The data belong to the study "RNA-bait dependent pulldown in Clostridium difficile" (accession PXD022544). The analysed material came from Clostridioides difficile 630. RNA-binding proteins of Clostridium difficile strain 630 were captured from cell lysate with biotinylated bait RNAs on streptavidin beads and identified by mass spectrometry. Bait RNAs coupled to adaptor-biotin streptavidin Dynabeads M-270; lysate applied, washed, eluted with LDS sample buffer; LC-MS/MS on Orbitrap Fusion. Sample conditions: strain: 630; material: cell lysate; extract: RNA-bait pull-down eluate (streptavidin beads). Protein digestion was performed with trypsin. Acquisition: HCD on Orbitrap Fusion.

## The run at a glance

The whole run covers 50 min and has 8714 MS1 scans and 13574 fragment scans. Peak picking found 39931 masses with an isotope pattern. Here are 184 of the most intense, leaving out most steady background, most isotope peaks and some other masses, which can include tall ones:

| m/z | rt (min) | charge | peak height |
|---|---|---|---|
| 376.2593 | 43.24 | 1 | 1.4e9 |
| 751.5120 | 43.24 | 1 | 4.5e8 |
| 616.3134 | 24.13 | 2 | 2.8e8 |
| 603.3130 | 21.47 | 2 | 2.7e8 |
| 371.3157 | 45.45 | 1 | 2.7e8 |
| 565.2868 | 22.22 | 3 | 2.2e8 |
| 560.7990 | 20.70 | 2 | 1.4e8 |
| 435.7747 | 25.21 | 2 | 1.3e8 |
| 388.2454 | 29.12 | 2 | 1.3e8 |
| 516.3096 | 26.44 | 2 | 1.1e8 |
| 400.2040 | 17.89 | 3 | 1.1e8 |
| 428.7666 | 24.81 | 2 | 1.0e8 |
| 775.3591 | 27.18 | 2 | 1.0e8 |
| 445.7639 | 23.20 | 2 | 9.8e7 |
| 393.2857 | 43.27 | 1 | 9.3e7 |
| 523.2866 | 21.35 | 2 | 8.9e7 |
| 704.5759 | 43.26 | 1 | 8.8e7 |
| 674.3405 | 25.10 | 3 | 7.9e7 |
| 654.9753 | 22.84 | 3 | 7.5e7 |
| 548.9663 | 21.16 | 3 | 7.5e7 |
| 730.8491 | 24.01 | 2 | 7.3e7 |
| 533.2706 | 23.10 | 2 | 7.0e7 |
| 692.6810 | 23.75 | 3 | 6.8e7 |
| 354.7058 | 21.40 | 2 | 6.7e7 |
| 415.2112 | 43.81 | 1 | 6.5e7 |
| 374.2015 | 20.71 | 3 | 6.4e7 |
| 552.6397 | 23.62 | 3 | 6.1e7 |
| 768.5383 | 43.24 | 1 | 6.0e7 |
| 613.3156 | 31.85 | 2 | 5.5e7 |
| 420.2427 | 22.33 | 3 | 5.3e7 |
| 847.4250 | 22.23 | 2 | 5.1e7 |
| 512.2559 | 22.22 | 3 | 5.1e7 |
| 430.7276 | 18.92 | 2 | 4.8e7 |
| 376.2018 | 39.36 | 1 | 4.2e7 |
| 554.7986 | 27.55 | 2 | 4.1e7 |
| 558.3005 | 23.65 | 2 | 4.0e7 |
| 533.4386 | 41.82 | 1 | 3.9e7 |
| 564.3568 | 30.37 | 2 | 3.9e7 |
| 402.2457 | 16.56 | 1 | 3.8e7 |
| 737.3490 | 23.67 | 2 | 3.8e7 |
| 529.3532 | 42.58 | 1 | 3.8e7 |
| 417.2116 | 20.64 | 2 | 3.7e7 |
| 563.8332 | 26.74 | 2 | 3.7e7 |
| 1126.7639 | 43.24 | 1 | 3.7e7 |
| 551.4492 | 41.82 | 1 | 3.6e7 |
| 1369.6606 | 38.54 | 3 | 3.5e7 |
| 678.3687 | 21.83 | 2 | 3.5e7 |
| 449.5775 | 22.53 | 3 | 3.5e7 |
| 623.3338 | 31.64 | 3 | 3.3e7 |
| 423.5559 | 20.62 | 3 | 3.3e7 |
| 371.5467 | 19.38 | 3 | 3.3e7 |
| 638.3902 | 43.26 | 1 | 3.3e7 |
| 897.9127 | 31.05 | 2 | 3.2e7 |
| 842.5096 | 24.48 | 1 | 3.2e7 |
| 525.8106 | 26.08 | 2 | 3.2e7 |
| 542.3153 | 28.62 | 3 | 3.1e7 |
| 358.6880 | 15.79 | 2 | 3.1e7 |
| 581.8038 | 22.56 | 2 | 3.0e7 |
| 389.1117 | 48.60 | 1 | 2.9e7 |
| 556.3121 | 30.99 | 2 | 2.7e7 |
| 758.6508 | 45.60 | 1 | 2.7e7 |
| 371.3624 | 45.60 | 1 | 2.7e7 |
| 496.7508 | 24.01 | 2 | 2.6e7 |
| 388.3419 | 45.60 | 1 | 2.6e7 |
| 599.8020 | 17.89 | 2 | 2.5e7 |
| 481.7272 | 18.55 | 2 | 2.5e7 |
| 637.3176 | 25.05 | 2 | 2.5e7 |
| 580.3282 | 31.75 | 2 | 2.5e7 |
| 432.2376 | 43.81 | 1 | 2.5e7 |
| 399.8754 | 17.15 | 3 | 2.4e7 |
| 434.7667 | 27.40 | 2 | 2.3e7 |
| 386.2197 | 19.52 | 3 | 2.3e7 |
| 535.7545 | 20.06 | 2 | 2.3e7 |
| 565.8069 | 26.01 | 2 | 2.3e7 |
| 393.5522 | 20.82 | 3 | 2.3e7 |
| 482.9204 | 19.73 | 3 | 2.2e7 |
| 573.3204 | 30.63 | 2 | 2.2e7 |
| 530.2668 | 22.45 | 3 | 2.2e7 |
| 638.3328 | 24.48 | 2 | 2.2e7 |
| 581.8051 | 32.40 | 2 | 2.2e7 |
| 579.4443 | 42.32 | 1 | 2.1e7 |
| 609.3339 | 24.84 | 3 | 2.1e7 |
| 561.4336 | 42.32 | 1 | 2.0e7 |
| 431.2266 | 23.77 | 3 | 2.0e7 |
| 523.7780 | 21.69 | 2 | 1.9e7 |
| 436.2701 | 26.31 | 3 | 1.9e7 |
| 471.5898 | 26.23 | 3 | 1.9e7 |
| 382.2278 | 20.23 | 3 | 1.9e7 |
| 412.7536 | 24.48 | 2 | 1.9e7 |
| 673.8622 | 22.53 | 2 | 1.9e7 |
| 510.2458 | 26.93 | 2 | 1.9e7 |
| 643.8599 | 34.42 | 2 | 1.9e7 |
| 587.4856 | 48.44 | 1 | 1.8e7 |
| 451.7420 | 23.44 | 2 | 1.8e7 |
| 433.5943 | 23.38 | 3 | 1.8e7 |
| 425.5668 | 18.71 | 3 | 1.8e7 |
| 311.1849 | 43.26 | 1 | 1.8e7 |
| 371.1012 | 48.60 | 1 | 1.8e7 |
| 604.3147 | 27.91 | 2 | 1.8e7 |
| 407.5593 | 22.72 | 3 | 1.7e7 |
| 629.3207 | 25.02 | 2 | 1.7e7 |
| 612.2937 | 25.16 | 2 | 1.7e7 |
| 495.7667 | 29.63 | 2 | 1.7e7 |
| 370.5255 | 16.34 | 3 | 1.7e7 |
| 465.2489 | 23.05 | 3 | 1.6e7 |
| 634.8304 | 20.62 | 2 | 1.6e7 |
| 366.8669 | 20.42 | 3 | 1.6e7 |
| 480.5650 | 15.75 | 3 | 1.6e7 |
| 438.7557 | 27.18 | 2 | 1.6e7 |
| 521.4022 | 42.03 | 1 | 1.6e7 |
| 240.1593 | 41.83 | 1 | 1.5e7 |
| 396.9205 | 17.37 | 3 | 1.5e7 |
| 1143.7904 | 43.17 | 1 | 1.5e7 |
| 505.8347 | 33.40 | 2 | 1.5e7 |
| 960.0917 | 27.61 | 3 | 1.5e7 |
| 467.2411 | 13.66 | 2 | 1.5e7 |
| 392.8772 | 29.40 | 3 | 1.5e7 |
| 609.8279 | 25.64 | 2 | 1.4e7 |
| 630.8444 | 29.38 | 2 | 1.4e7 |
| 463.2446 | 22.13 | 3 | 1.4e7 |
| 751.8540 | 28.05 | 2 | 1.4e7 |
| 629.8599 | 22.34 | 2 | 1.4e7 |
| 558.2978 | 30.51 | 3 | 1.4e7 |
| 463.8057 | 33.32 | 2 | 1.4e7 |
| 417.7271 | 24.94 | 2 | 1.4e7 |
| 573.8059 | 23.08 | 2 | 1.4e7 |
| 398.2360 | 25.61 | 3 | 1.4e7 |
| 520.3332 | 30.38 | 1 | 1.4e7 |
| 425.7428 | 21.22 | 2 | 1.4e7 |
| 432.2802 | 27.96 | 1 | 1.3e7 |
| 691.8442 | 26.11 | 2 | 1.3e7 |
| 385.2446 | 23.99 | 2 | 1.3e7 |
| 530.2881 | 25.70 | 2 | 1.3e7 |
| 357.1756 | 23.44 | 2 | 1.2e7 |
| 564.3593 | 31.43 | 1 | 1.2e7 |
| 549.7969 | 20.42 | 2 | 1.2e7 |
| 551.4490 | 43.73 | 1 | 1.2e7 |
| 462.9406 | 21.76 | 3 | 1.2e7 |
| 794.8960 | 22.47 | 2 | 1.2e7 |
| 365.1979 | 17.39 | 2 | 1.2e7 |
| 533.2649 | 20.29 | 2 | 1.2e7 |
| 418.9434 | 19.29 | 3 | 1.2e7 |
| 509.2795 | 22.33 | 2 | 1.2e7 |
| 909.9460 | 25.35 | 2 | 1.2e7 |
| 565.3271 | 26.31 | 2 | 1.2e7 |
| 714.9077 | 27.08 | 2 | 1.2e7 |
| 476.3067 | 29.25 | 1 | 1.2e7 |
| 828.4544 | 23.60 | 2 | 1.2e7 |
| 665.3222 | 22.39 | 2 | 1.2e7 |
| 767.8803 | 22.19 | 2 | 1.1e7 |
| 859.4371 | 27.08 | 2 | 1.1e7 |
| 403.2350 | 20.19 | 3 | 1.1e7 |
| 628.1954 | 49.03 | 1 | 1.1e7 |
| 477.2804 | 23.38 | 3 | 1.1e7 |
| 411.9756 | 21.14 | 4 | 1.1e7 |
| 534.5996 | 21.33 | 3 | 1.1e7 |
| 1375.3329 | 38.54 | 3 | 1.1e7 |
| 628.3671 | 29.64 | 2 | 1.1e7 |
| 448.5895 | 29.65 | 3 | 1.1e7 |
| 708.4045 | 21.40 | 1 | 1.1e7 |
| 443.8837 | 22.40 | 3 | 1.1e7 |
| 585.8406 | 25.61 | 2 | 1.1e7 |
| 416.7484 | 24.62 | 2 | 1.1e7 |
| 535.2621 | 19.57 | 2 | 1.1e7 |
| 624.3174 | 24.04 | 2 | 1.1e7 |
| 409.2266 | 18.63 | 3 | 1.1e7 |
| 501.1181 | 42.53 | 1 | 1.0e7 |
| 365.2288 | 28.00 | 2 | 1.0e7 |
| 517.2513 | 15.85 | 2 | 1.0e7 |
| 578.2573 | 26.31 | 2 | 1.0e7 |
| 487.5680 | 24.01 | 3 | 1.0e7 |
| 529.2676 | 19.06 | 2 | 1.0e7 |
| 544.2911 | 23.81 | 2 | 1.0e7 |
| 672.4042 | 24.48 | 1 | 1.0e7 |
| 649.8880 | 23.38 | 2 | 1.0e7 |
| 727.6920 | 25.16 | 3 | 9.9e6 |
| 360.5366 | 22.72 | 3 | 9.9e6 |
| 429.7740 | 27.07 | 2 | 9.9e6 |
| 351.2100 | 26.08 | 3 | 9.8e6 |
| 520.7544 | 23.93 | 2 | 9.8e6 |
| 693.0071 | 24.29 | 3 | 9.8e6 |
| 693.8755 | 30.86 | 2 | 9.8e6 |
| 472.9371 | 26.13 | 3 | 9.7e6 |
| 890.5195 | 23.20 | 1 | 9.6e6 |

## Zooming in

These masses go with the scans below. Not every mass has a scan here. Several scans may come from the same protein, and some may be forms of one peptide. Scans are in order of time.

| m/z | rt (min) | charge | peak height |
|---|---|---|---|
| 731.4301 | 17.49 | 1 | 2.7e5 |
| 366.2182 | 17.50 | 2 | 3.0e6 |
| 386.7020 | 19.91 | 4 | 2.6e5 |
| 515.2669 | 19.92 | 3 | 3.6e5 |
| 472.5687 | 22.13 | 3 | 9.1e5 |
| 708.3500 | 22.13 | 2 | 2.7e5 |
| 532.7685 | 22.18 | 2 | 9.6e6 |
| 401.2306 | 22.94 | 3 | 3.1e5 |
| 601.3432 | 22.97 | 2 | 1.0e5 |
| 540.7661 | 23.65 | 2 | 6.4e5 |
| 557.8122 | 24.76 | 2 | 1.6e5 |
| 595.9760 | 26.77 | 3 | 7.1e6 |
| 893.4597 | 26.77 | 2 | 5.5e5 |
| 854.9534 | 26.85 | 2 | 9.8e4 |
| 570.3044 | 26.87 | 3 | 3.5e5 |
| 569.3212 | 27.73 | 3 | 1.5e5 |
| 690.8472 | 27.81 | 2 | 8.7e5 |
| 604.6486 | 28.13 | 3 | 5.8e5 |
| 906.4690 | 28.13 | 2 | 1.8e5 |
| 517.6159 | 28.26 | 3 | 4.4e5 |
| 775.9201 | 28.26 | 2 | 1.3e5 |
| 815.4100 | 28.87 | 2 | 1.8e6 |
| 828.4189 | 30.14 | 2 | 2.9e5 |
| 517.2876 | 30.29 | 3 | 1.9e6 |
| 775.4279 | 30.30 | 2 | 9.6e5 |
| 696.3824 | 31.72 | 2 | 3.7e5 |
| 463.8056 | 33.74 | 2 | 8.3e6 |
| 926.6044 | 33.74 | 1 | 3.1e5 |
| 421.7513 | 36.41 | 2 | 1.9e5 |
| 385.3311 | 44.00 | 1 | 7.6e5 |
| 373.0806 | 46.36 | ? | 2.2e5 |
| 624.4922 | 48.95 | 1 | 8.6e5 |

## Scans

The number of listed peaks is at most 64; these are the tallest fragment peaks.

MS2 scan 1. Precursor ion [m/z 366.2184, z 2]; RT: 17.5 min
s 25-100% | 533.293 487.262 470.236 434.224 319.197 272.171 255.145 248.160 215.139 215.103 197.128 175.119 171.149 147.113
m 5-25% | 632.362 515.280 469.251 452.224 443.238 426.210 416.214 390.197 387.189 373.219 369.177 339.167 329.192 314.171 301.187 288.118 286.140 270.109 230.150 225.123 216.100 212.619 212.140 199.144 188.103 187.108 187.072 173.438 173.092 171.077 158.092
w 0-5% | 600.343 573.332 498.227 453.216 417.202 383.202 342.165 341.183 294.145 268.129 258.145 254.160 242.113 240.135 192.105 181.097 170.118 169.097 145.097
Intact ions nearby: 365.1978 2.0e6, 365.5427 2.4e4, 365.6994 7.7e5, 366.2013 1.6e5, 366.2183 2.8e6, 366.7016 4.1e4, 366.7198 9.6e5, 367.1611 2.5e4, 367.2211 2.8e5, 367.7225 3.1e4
Hits:
- VVVDATK (confidence 99%)
Marked peaks: 171.149 -> a2 | 248.160 -> y2 | 319.197 -> y3 | 533.293 -> y5 | 434.224 -> y4 | 215.103 -> internal-VD | 147.113 -> y1 | 286.140 -> internal-VDA | 199.144 -> b2 | 230.150 -> y2-H2O | 632.362 -> y6 | 314.171 -> internal-VVD | 301.187 -> y3-H2O | 288.118 -> internal-DAT | 187.108 -> internal-VD-CO | 173.092 -> internal-AT | 187.072 -> internal-DA | 270.109 -> internal-DAT-H2O | 515.280 -> y5-H2O | 416.214 -> y4-H2O | 387.189 -> internal-VDAT | 258.145 -> y5-H2O++ | 145.097 -> internal-AT-CO | 417.202 -> y4-NH3

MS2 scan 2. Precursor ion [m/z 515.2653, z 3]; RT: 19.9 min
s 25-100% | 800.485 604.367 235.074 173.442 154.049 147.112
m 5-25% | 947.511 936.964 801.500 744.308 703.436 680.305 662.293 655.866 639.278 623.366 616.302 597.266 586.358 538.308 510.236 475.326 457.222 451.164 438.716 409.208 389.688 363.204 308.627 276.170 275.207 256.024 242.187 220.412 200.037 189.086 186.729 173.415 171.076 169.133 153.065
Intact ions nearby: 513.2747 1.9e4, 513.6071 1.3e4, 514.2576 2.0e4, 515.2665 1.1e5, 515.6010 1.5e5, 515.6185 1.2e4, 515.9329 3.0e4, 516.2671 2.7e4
Hits:
- SM[+15.9949]SFKM[+15.9949]PVESLKK (confidence 99%)
Marked peaks: 800.485 -> y7 | 604.367 -> y5 | 147.112 -> y1 | 235.074 -> b2 | 744.308 -> b6 | 275.207 -> y2 | 680.305 -> b6-CH4SO | 475.326 -> y4 | 947.511 -> y8 | 171.076 -> b2-CH4SO | 451.164 -> b4-H2O | 597.266 -> b5 | 276.170 -> internal-FK | 538.308 -> y9++ | 703.436 -> y6 | 586.358 -> y5-H2O | 510.236 -> internal-M[+15.9949]SFK | 363.204 -> internal-SFK | 242.187 -> internal-LK

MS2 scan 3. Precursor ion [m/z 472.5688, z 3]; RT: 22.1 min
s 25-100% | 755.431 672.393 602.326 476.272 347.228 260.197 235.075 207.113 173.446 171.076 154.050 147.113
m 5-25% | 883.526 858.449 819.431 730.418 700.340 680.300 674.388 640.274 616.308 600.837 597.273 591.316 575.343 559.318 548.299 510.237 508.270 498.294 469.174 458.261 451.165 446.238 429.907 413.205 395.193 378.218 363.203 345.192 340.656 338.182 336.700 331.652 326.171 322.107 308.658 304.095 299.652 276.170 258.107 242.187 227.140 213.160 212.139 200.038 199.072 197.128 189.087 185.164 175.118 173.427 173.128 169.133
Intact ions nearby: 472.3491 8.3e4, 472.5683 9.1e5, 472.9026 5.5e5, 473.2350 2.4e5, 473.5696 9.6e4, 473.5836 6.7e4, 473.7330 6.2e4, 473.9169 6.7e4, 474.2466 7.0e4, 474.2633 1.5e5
Relative to scan 2, this peptide measures about 128.09 Da lighter. The peaks in common include that scan's b2, b5 and y1. Shifted by that mass: that scan's y4 to 347.228 (y3 here), y5 to 476.272 (y4 here), y6 to 575.343 (y5 here), y7 to 672.393 (y6 here), y8 to 819.431 (y7 here).
Hits:
- SM[+15.9949]SFKM[+15.9949]PVESLK (confidence 99%)
Marked peaks: 672.393 -> y6 | 147.113 -> y1 | 476.272 -> y4 | 260.197 -> y2 | 235.075 -> b2 | 755.431 -> y7-CH4SO | 171.076 -> b2-CH4SO | 347.228 -> y3 | 458.261 -> y4-H2O | 559.318 -> y10-CH4SO++ | 413.205 -> internal-PVES | 575.343 -> y5 | 510.237 -> internal-M[+15.9949]SFK | 326.171 -> internal-PVE | 451.165 -> b4-H2O | 819.431 -> y7 | 345.192 -> internal-SFK-H2O | 363.203 -> internal-SFK | 304.095 -> b3-H2O | 591.316 -> y10++ | 242.187 -> y2-H2O | 322.107 -> b3 | 258.107 -> b3-CH4SO | 597.273 -> b5 | 883.526 -> y8-CH4SO | 469.174 -> b4 | 336.700 -> y6++

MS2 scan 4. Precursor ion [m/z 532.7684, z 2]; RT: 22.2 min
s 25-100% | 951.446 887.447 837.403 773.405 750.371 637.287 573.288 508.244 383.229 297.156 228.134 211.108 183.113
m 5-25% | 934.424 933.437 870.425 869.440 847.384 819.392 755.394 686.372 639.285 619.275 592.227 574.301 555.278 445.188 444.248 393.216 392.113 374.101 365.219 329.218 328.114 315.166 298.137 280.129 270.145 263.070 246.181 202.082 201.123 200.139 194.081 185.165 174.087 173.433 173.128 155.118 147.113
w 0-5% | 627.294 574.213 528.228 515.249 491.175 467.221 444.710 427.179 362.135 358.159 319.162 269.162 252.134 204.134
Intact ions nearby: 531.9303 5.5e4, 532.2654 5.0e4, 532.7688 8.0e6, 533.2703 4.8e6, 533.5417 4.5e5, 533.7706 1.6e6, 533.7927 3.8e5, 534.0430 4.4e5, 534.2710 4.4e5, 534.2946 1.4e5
Hits:
- LNSIEDM[+15.9949]VK (confidence 99%)
Marked peaks: 637.287 -> y5 | 773.405 -> y7-CH4SO | 837.403 -> y7 | 228.134 -> b2 | 573.288 -> y5-CH4SO | 183.113 -> internal-SI-H2O | 211.108 -> b2-NH3 | 297.156 -> b3-H2O | 508.244 -> y4 | 887.447 -> y8-CH4SO | 750.371 -> y6 | 951.446 -> y8 | 315.166 -> b3 | 393.216 -> y3 | 686.372 -> y6-CH4SO | 200.139 -> a2 | 392.113 -> internal-EDM[+15.9949] | 444.248 -> y4-CH4SO | 173.128 -> internal-SI-CO | 619.275 -> y5-H2O | 329.218 -> y3-CH4SO | 934.424 -> y8-NH3 | 374.101 -> internal-EDM[+15.9949]-H2O | 246.181 -> y2 | 298.137 -> b3-NH3 | 147.113 -> y1 | 202.082 -> internal-NS | 201.123 -> internal-SI | 263.070 -> internal-DM[+15.9949] | 819.392 -> y7-H2O | 174.087 -> internal-NS-CO | 933.437 -> y8-H2O | 467.221 -> y8-H2O++ | 362.135 -> internal-DM[+15.9949]V | 358.159 -> internal-IED

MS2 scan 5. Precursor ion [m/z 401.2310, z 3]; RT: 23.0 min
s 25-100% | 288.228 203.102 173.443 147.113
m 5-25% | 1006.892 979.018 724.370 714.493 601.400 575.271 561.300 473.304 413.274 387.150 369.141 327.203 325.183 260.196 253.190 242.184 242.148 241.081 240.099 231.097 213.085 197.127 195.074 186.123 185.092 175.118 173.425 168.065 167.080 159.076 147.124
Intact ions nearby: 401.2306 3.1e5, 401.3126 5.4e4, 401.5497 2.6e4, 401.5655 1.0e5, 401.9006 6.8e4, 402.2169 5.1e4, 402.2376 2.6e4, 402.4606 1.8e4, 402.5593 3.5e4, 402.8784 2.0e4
Hits:
- TEEQLKNVLK (confidence 99%)
Marked peaks: 147.113 -> y1 | 203.102 -> a2 | 260.196 -> y2 | 231.097 -> b2 | 473.304 -> y4 | 369.141 -> internal-EEQ-H2O | 601.400 -> y5 | 213.085 -> b2-H2O | 387.150 -> internal-EEQ | 714.493 -> y6 | 327.203 -> internal-NVL | 242.184 -> y2-H2O

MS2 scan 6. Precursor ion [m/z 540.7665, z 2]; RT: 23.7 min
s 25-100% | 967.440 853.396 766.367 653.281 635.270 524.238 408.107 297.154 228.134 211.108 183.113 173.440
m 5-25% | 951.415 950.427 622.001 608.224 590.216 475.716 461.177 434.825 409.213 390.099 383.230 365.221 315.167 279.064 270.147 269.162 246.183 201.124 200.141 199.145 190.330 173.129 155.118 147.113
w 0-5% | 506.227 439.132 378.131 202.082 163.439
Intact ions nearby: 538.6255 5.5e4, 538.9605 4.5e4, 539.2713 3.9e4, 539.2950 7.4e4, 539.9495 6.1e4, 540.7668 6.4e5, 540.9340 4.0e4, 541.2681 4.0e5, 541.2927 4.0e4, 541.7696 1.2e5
Against scan 4, this peptide measures about 16.00 Da heavier. The peaks in common include that scan's b2, b3, y1 and y2. Shifted by that mass: that scan's y3 to 409.213, y4 to 524.238, y5 to 653.281, y6 to 766.367, y7 to 853.396.
Hits:
- LNSIEDM[+31.9898]VK (confidence 90%)
Marked peaks: 653.281 -> y5 | 853.396 -> y7 | 228.134 -> b2 | 967.440 -> y8 | 183.113 -> internal-SI-H2O | 524.238 -> y4 | 211.108 -> b2-NH3 | 766.367 -> y6 | 635.270 -> y5-H2O | 408.107 -> internal-EDM[+31.9898] | 297.154 -> b3-H2O | 409.213 -> y3 | 147.113 -> y1 | 390.099 -> internal-EDM[+31.9898]-H2O | 173.129 -> internal-SI-CO | 246.183 -> y2 | 200.141 -> a2 | 315.167 -> b3 | 279.064 -> internal-DM[+31.9898] | 201.124 -> internal-SI | 475.716 -> y8-NH3++ | 202.082 -> internal-NS | 378.131 -> internal-DM[+31.9898]V | 506.227 -> y4-H2O

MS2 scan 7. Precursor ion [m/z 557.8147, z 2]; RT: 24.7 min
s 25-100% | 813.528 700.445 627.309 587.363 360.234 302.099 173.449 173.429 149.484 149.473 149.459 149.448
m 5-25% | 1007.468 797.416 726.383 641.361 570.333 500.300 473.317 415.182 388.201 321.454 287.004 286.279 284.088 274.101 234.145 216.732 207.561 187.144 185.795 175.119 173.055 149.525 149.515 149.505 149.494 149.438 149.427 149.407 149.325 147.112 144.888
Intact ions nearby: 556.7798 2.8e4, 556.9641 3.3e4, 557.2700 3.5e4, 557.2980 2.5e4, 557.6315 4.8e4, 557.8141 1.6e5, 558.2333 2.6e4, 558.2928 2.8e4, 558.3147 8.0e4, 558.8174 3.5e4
Hits:
- DGEILNIGKR (confidence 99%)
Marked peaks: 700.445 -> y6 | 302.099 -> b3 | 587.363 -> y5 | 813.528 -> y7 | 360.234 -> y3 | 175.119 -> y1 | 173.055 -> b2 | 473.317 -> y4 | 415.182 -> b4 | 570.333 -> y5-NH3 | 274.101 -> a3 | 284.088 -> b3-H2O | 500.300 -> y9++

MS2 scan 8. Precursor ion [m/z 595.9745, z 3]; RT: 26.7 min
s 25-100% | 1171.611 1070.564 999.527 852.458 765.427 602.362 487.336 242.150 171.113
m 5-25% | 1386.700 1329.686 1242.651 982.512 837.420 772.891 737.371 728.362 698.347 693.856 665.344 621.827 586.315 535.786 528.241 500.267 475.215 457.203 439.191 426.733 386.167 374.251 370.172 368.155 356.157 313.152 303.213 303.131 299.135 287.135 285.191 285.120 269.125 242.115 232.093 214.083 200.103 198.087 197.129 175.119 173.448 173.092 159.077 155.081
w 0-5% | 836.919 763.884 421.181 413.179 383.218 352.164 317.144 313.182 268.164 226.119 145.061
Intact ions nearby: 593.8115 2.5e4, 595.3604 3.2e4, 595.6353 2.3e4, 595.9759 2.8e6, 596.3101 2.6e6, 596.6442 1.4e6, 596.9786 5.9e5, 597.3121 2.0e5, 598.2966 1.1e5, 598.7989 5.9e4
Hits:
- LGAASGSATAFSYDLAKR (confidence 99%)
Marked peaks: 999.527 -> y8 | 852.458 -> y7 | 171.113 -> b2 | 1070.564 -> y9 | 1171.611 -> y10 | 242.150 -> b3 | 487.336 -> y4 | 765.427 -> y6 | 602.362 -> y5 | 175.119 -> y1 | 1242.651 -> y11 | 737.371 -> y14++ | 500.267 -> y8++ | 586.315 -> y10++ | 374.251 -> y3 | 200.103 -> internal-GAA | 214.083 -> internal-SGS-H2O | 693.856 -> y13++ | 232.093 -> internal-SGS | 1386.700 -> y13 | 159.077 -> internal-AS | 1329.686 -> y12 | 155.081 -> internal-AT-H2O | 303.131 -> internal-ASGS | 535.786 -> y9++ | 728.362 -> y14-H2O++ | 621.827 -> y11++ | 772.891 -> y15++ | 287.135 -> internal-GAAS | 426.733 -> y7++ | 303.213 -> y2 | 665.344 -> y12++ | 837.420 -> y17++ isotope | 173.092 -> internal-AT | 698.347 -> b9-H2O | 145.061 -> internal-SG | 836.919 -> y17++ | 383.218 -> y6++ | 763.884 -> y15-H2O++ | 317.144 -> internal-GSAT

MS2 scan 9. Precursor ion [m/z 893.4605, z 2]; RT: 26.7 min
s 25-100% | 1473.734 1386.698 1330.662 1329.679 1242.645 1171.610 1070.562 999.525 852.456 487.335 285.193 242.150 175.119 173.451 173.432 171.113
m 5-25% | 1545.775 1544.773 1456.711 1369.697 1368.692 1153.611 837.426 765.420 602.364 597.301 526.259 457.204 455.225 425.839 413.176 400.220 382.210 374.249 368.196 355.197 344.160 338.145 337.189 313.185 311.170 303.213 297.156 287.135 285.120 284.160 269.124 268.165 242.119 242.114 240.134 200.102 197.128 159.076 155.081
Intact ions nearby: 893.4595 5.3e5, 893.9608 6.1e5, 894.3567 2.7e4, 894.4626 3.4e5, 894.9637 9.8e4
The same neutral mass as scan 8, at another charge and at about the same time. The peaks in common include that scan's y6, y7, y8, y9, y10, y11, y12 and y13.
Hits:
- LGAASGSATAFSYDLAKR (confidence 99%)
Marked peaks: 1171.610 -> y10 | 1070.562 -> y9 | 999.525 -> y8 | 242.150 -> b3 | 1386.698 -> y13 | 487.335 -> y4 | 1473.734 -> y14 | 852.456 -> y7 | 171.113 -> b2 | 1242.645 -> y11 | 175.119 -> y1 | 1329.679 -> y12 | 285.193 -> a4 | 602.364 -> y5 | 765.420 -> y6 | 287.135 -> internal-GAAS | 313.185 -> b4 | 382.210 -> b5-H2O | 200.102 -> internal-GAA | 1456.711 -> y14-NH3 | 1545.775 -> y15 isotope | 374.249 -> y3 | 1369.697 -> y13-H2O isotope | 1544.773 -> y15 | 1368.692 -> y13-H2O | 526.259 -> b7-H2O | 303.213 -> y2 | 597.301 -> b8-H2O | 400.220 -> b5 | 1153.611 -> y10-H2O | 159.076 -> internal-AS

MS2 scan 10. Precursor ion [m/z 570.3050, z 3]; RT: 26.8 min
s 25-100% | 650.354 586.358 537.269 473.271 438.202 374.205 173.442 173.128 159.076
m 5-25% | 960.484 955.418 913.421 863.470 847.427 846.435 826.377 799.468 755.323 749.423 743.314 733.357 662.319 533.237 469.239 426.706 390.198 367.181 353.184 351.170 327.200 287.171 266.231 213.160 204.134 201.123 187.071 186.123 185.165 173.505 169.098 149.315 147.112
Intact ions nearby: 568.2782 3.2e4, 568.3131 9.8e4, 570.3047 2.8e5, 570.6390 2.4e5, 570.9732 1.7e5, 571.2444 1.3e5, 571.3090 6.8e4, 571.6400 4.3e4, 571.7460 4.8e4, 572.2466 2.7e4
Hits:
- SLKEM[+15.9949]GAINVLVSM[+15.9949]GK (confidence 99%)
Marked peaks: 537.269 -> y5 | 650.354 -> y6 | 438.202 -> y4 | 473.271 -> y5-CH4SO | 586.358 -> y6-CH4SO | 374.205 -> y4-CH4SO | 173.128 -> a2 | 186.123 -> y2-H2O | 733.357 -> b7 | 846.435 -> b8 | 201.123 -> b2 | 960.484 -> b9 | 863.470 -> y8 | 185.165 -> internal-VL-CO | 204.134 -> y2 | 351.170 -> y3 | 749.423 -> y7 | 287.171 -> y3-CH4SO | 662.319 -> b6 | 327.200 -> internal-INV | 213.160 -> internal-VL | 799.468 -> y8-CH4SO | 367.181 -> b7++ | 147.112 -> y1

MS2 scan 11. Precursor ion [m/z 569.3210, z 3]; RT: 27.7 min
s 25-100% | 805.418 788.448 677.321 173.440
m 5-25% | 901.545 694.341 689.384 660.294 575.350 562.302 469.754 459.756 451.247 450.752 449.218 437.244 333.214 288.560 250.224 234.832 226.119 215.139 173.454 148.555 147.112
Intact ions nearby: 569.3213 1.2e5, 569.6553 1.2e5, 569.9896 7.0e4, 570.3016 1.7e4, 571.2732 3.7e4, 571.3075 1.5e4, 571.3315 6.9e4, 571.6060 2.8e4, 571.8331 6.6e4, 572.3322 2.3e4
Hits:
- REYIDKLVNEISVK (confidence 99%)
Marked peaks: 677.321 -> b5 | 805.418 -> b6 | 788.448 -> y7 | 562.302 -> b4 | 147.112 -> y1 | 689.384 -> y6 | 450.752 -> b7-H2O++ | 333.214 -> y3 | 459.756 -> b7++ | 449.218 -> b3 | 660.294 -> b5-NH3 | 451.247 -> b7-NH3++ | 575.350 -> y5 | 901.545 -> y8 | 215.139 -> y4-NH3++

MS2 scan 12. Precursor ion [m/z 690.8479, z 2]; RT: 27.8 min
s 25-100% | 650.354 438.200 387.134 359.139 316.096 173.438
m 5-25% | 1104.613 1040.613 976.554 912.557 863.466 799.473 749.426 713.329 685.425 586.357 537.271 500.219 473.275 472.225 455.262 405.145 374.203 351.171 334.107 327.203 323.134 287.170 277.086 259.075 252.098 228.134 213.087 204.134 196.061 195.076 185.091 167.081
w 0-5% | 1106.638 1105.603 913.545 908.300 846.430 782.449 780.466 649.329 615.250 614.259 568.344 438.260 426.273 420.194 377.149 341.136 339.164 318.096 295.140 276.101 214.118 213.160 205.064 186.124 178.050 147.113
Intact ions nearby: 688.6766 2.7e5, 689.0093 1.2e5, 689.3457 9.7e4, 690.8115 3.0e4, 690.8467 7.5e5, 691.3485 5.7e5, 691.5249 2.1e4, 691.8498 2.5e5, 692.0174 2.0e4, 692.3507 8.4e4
Against scan 10, the neutral mass is about 328.21 Da lighter. Shared peaks include that scan's y1, y2, y3, y4, y5, y6, y7 and y8. Shifted by that mass: that scan's b6 to 334.107 (b3 here), b7 to 405.145 (b4 here).
Hits:
- EM[+15.9949]GAINVLVSM[+15.9949]GK (confidence 99%)
Marked peaks: 316.096 -> b3-H2O | 387.134 -> b4-H2O | 438.200 -> y4 | 650.354 -> y6 | 863.466 -> y8 | 374.203 -> y4-CH4SO | 799.473 -> y8-CH4SO | 537.271 -> y5 | 586.357 -> y6-CH4SO | 259.075 -> b2-H2O | 327.203 -> internal-INV | 473.275 -> y5-CH4SO | 912.557 -> y9-CH4SO | 713.329 -> b7-H2O | 749.426 -> y7 | 213.087 -> b2-CH4SO | 351.171 -> y3 | 976.554 -> y9 | 204.134 -> y2 | 1040.613 -> y11-CH4SO | 277.086 -> b2 | 1104.613 -> y11 | 500.219 -> b5-H2O | 405.145 -> b4 | 685.425 -> y7-CH4SO | 287.170 -> y3-CH4SO | 228.134 -> internal-IN | 334.107 -> b3 | 214.118 -> internal-NV | 377.149 -> a4 | 205.064 -> internal-M[+15.9949]G | 186.124 -> y2-H2O | 276.101 -> internal-M[+15.9949]GA | 614.259 -> b6-H2O | 426.273 -> internal-NVLV | 420.194 -> y4-H2O | 615.250 -> b6-NH3 | 147.113 -> y1 | 213.160 -> internal-VL

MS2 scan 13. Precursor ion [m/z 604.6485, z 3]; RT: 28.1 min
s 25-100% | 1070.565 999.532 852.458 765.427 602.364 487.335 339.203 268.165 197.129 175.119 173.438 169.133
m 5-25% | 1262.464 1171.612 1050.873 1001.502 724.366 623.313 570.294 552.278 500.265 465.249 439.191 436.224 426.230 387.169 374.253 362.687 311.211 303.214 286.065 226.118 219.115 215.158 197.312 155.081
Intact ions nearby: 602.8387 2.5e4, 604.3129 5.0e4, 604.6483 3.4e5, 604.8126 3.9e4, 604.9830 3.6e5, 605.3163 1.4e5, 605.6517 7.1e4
Compared with scan 9, the neutral mass is about 26.02 Da heavier. Shared peaks include that scan's y3, y4, y5, y6, y7, y8, y9 and y10. Moved by the same mass: that scan's b2 to 197.129, b3 to 268.165, b4 to 339.203, b5 to 426.230.
Hits:
- [+26.0157]-LGAASGSATAFSYDLAKR (confidence 90%)
Marked peaks: 852.458 -> y7 | 999.532 -> y8 | 268.165 -> b3 | 197.129 -> b2 | 1070.565 -> y9 | 339.203 -> b4 | 765.427 -> y6 | 169.133 -> a2 | 487.335 -> y4 | 602.364 -> y5 | 175.119 -> y1 | 1171.612 -> y10 | 552.278 -> b7-H2O | 374.253 -> y3 | 623.313 -> b8-H2O | 426.230 -> b5 | 465.249 -> b6-H2O | 724.366 -> b9-H2O | 500.265 -> y8++ | 303.214 -> y2 | 570.294 -> b7

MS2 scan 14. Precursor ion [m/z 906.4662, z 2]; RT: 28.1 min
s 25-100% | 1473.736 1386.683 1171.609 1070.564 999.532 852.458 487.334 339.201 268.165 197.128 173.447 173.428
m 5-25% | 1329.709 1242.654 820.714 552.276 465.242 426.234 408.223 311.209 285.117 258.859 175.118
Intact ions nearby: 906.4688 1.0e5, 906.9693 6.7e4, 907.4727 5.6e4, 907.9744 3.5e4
Same neutral mass as scan 13, at another charge and at about the same time. Shared peaks include that scan's b4, b5, y1, y4, y7, y8, y9 and y10.
Hits:
- [+26.0157]-LGAASGSATAFSYDLAKR (confidence 90%)
Marked peaks: 268.165 -> b3 | 197.128 -> b2 | 1171.609 -> y10 | 339.201 -> b4 | 1070.564 -> y9 | 999.532 -> y8 | 1473.736 -> y14 | 852.458 -> y7 | 487.334 -> y4 | 1242.654 -> y11 | 465.242 -> b6-H2O | 426.234 -> b5 | 552.276 -> b7-H2O | 408.223 -> b5-H2O | 175.118 -> y1 | 311.209 -> a4

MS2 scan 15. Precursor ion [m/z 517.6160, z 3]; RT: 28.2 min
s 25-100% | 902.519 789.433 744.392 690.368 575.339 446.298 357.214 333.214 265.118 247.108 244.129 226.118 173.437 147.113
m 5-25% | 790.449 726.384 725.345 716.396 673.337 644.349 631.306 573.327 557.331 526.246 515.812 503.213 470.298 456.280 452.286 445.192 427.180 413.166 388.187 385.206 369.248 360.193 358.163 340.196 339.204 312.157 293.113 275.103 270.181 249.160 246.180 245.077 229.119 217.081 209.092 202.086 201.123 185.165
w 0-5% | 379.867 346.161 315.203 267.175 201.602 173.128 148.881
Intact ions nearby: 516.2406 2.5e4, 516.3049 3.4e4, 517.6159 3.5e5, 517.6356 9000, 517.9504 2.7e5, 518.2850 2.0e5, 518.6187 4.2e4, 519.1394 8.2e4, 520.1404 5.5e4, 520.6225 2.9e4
Against scan 11, the neutral mass is about 155.12 Da lighter. Shared peaks include that scan's y1, y3 and y5.
Hits:
- EYIDKLVN[+0.9840]EISVK (confidence 99%)
Marked peaks: 690.368 -> y6 | 789.433 -> y7 | 265.118 -> a2 | 244.129 -> internal-DK | 333.214 -> y3 | 744.392 -> b6-H2O | 902.519 -> y8 | 446.298 -> y4 | 575.339 -> y5 | 147.113 -> y1 | 357.214 -> internal-IDK | 245.077 -> internal-N[+0.9840]E | 573.327 -> y10++ | 246.180 -> y2 | 470.298 -> internal-IDKL | 275.103 -> b2-H2O | 201.123 -> internal-IS | 358.163 -> internal-N[+0.9840]EI | 456.280 -> internal-DKLV | 515.812 -> y9++ | 217.081 -> internal-N[+0.9840]E-CO | 631.306 -> b5-H2O | 388.187 -> b3-H2O | 557.331 -> y5-H2O | 293.113 -> b2 | 229.119 -> internal-ID | 445.192 -> internal-N[+0.9840]EIS | 503.213 -> b4-H2O | 673.337 -> y6-NH3 | 315.203 -> y3-H2O | 173.128 -> internal-IS-CO

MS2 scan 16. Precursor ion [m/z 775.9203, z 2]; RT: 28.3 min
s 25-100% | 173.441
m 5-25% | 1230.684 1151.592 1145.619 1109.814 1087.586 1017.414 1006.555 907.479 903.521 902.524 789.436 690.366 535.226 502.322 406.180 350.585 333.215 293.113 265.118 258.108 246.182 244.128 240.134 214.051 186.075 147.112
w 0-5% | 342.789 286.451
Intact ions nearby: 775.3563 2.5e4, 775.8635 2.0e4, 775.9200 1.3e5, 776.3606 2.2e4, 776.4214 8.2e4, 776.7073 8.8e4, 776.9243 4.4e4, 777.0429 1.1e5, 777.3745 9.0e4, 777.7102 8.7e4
The same neutral mass as scan 15, at another charge and at about the same time. Shared peaks include scan 15's b2, y1, y2, y3, y6, y7 and y8.
Hits:
- EYIDKLVN[+0.9840]EISVK (confidence 95%)
Marked peaks: 265.118 -> a2 | 293.113 -> b2 | 690.366 -> y6 | 903.521 -> y8 isotope | 902.524 -> y8 | 147.112 -> y1 | 333.215 -> y3 | 789.436 -> y7 | 246.182 -> y2

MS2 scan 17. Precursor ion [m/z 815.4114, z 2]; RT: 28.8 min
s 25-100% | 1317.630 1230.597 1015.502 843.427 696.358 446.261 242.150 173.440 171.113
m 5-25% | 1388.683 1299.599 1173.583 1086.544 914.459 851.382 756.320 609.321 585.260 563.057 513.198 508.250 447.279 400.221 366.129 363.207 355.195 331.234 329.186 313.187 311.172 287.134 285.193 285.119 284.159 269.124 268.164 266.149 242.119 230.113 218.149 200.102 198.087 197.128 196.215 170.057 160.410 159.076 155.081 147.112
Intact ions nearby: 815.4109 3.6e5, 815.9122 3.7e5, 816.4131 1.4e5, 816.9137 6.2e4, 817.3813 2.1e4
Against scan 8, the neutral mass is about 156.09 Da lighter. The peaks in common include that scan's b2 and b3. Shifted by that mass: scan 8's y4 to 331.234 (y3 here), y5 to 446.261 (y4 here), y6 to 609.321 (y5 here), y7 to 696.358 (y6 here), y8 to 843.427 (y7 here).
Hits:
- LGAASGSATAFSYDLAK (confidence 99%)
Marked peaks: 242.150 -> b3 | 171.113 -> b2 | 1317.630 -> y13 | 696.358 -> y6 | 843.427 -> y7 | 1230.597 -> y12 | 1015.502 -> y9 | 446.261 -> y4 | 914.459 -> y8 | 285.193 -> a4 | 331.234 -> y3 | 218.149 -> y2 | 1086.544 -> y10 | 609.321 -> y5 | 1173.583 -> y11 | 200.102 -> internal-GAA | 147.112 -> y1 | 159.076 -> internal-AS | 313.187 -> b4 | 513.198 -> internal-FSYD | 366.129 -> internal-SYD | 230.113 -> internal-AAS | 1388.683 -> y14 | 1299.599 -> b14 | 287.134 -> internal-GAAS | 400.221 -> b5 | 508.250 -> y9++

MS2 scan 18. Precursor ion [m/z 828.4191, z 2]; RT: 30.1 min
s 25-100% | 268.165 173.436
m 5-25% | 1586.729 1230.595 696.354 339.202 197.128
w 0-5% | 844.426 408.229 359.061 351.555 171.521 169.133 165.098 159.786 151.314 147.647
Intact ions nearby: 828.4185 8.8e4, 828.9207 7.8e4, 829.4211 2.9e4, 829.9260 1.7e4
Hits:
- [+26.0157]-LGAASGSATAFSYDLAK (confidence 35%)
- other (confidence 65%)
Marked peaks: 268.165 -> b3 | 197.128 -> b2 | 339.202 -> b4 | 1230.595 -> y12 | 696.354 -> y6 | 169.133 -> a2

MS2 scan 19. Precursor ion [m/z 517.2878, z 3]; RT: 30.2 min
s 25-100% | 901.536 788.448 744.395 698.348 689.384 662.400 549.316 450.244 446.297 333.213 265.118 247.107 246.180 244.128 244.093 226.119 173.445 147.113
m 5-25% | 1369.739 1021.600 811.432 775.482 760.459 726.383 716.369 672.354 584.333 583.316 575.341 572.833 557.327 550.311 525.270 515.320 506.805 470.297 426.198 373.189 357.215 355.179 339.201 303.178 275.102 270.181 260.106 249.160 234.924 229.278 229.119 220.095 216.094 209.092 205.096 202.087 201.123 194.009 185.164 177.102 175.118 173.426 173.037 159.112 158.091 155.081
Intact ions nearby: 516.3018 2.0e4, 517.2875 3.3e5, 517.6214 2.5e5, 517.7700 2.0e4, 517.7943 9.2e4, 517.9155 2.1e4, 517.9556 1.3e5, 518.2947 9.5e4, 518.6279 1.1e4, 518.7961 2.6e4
Relative to scan 16, this peptide measures about 0.98 Da lighter. Shared peaks include scan 16's y1, y2 and y3. Moved by the same mass: scan 16's y6 to 689.384, y7 to 788.448, y8 to 901.536.
Hits:
- EYIDKLVNEISVK (confidence 99%)
Marked peaks: 333.213 -> y3 | 265.118 -> a2 | 689.384 -> y6 | 901.536 -> y8 | 788.448 -> y7 | 744.395 -> b6-H2O | 147.113 -> y1 | 446.297 -> y4 | 246.180 -> y2 | 357.215 -> internal-IDK | 373.189 -> b6-NH3++ | 572.833 -> y10++ | 515.320 -> y9++ | 575.341 -> y5 | 470.297 -> internal-IDKL | 275.102 -> b2-H2O | 672.354 -> y6-NH3 | 557.327 -> y5-H2O | 506.805 -> y9-NH3++

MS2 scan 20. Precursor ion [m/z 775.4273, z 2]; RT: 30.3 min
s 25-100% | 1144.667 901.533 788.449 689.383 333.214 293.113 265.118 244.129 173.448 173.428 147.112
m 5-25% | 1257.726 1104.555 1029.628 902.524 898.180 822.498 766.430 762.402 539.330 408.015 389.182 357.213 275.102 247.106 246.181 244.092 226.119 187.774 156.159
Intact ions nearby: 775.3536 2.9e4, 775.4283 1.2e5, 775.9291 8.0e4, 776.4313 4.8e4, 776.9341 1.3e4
The same neutral mass as scan 19, at another charge and at about the same time. Recurring here: scan 19's y1, y2, y3, y6, y7 and y8.
Hits:
- EYIDKLVNEISVK (confidence 99%)
Marked peaks: 265.118 -> a2 | 293.113 -> b2 | 333.214 -> y3 | 788.449 -> y7 | 901.533 -> y8 | 147.112 -> y1 | 689.383 -> y6 | 244.129 -> internal-DK | 275.102 -> b2-H2O | 246.181 -> y2 | 1029.628 -> y9 | 762.402 -> b6 | 357.213 -> internal-IDK | 1104.555 -> b9 | 244.092 -> internal-NE

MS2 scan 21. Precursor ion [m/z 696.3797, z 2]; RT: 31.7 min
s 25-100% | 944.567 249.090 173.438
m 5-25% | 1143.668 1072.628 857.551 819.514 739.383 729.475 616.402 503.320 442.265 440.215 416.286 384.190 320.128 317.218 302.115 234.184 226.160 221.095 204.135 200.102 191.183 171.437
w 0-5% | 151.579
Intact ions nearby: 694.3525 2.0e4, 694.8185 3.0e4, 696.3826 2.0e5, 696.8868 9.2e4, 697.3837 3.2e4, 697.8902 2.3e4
Hits:
- M[+15.9949]TAQSGALLSVLGK (confidence 99%)
Marked peaks: 249.090 -> b2 | 944.567 -> y10 | 317.218 -> y3 | 503.320 -> y5 | 204.135 -> y2 | 857.551 -> y9 | 320.128 -> b3 | 616.402 -> y6 | 416.286 -> y4 | 1072.628 -> y11 | 221.095 -> a2 | 729.475 -> y7 | 384.190 -> b4-CH4SO | 1143.668 -> y12 | 302.115 -> b3-H2O | 200.102 -> internal-AQ

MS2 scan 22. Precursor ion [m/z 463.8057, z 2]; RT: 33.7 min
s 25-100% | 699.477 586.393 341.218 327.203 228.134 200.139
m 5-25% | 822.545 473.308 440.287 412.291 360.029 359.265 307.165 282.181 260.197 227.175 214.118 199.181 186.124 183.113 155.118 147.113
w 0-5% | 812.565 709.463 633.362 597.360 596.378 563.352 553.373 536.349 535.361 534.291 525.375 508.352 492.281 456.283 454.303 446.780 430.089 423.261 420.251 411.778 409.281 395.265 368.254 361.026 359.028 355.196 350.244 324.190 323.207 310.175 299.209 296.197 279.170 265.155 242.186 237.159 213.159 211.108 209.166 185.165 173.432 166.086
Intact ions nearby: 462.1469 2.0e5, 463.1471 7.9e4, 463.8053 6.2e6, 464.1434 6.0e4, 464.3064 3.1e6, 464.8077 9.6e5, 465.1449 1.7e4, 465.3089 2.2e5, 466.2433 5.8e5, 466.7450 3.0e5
Hits:
- NLLLNVLK (confidence 99%)
Marked peaks: 200.139 -> a2 | 341.218 -> b3 | 586.393 -> y5 | 228.134 -> b2 | 699.477 -> y6 | 327.203 -> internal-LNV | 260.197 -> y2 | 473.308 -> y4 | 440.287 -> internal-LLNV | 147.113 -> y1 | 227.175 -> internal-LL | 359.265 -> y3 | 199.181 -> internal-LL-CO | 214.118 -> internal-NV | 186.124 -> internal-NV-CO | 456.283 -> y4-NH3 | 237.159 -> y4++ | 350.244 -> y6++ | 242.186 -> y2-H2O | 323.207 -> b3-H2O | 324.190 -> b3-NH3 | 454.303 -> b4 | 211.108 -> b2-NH3 | 812.565 -> y7 | 213.159 -> internal-VL | 185.165 -> internal-VL-CO

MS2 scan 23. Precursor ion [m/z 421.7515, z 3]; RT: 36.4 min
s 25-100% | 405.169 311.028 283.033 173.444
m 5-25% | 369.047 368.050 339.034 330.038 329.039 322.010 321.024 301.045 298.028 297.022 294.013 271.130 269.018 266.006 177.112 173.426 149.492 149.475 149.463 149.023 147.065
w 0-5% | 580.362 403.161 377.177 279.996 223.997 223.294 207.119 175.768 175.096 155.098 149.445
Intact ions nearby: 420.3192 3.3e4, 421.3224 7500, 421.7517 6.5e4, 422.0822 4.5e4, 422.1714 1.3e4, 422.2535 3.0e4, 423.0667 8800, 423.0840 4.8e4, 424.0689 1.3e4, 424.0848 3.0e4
Hits: no peptide assigned

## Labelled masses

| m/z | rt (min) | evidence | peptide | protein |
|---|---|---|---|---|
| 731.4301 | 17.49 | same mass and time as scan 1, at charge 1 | VVVDATK | fruK |
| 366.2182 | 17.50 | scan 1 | VVVDATK | fruK |
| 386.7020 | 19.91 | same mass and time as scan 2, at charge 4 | SM[+15.9949]SFKM[+15.9949]PVESLKK | norV |
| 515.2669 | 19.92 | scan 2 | SM[+15.9949]SFKM[+15.9949]PVESLKK | norV |
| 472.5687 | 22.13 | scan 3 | SM[+15.9949]SFKM[+15.9949]PVESLK | norV |
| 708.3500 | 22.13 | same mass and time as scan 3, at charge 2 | SM[+15.9949]SFKM[+15.9949]PVESLK | norV |
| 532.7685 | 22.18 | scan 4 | LNSIEDM[+15.9949]VK | fruK |
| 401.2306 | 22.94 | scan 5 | TEEQLKNVLK | murB |
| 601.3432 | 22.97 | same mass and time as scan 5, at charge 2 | TEEQLKNVLK | murB |
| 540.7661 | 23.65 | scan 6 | LNSIEDM[+31.9898]VK | fruK |
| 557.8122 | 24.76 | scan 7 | DGEILNIGKR | norV |
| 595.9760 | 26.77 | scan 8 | LGAASGSATAFSYDLAKR | fruK |
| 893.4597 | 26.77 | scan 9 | LGAASGSATAFSYDLAKR | fruK |
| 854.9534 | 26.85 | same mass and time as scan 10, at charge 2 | SLKEM[+15.9949]GAINVLVSM[+15.9949]GK | fruK |
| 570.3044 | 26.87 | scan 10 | SLKEM[+15.9949]GAINVLVSM[+15.9949]GK | fruK |
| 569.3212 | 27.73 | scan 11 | REYIDKLVNEISVK | fruK |
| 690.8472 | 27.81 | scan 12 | EM[+15.9949]GAINVLVSM[+15.9949]GK | fruK |
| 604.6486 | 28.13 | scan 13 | [+26.0157]-LGAASGSATAFSYDLAKR | fruK |
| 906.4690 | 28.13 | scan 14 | [+26.0157]-LGAASGSATAFSYDLAKR | fruK |
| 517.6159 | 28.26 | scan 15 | EYIDKLVN[+0.9840]EISVK | fruK |
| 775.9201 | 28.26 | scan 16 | EYIDKLVN[+0.9840]EISVK | fruK |
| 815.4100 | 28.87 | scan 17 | LGAASGSATAFSYDLAK | fruK |
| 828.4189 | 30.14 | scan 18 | [+26.0157]-LGAASGSATAFSYDLAK (only a guess) | fruK, if the peptide is right |
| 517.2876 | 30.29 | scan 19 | EYIDKLVNEISVK | fruK |
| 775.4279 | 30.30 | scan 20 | EYIDKLVNEISVK | fruK |
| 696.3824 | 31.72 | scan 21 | M[+15.9949]TAQSGALLSVLGK | murB |
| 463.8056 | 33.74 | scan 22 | NLLLNVLK | fruK |
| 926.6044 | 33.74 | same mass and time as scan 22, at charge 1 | NLLLNVLK | fruK |
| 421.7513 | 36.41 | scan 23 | unlabelled | - |
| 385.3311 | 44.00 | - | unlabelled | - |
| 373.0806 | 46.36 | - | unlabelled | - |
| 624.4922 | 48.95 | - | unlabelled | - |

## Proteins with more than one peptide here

- Scans 1, 4, 6, 8, 9, 10, 11, 12, 13, 14, 15, 16, 17, 19, 20 and 22: 9 peptides of Tagatose-6-phosphate kinase (fruK, Q185E1). These scans cover residues 159-173, 194-202, 206-221 and 273-303 of its 305 residues. Scan 18 may belong here too.
- Scans 2, 3 and 7: 3 peptides of Anaerobic nitric oxide reductase flavorubredoxin (FlRd) (FlavoRb) (norV, Q18B19). These scans cover residues 126-135 and 361-373 of its 397 residues.
- Scans 5 and 21: 2 peptides of UDP-N-acetylenolpyruvoylglucosamine reductase (murB, Q180P9). These scans cover residues 45-54 and 100-113 of its 304 residues.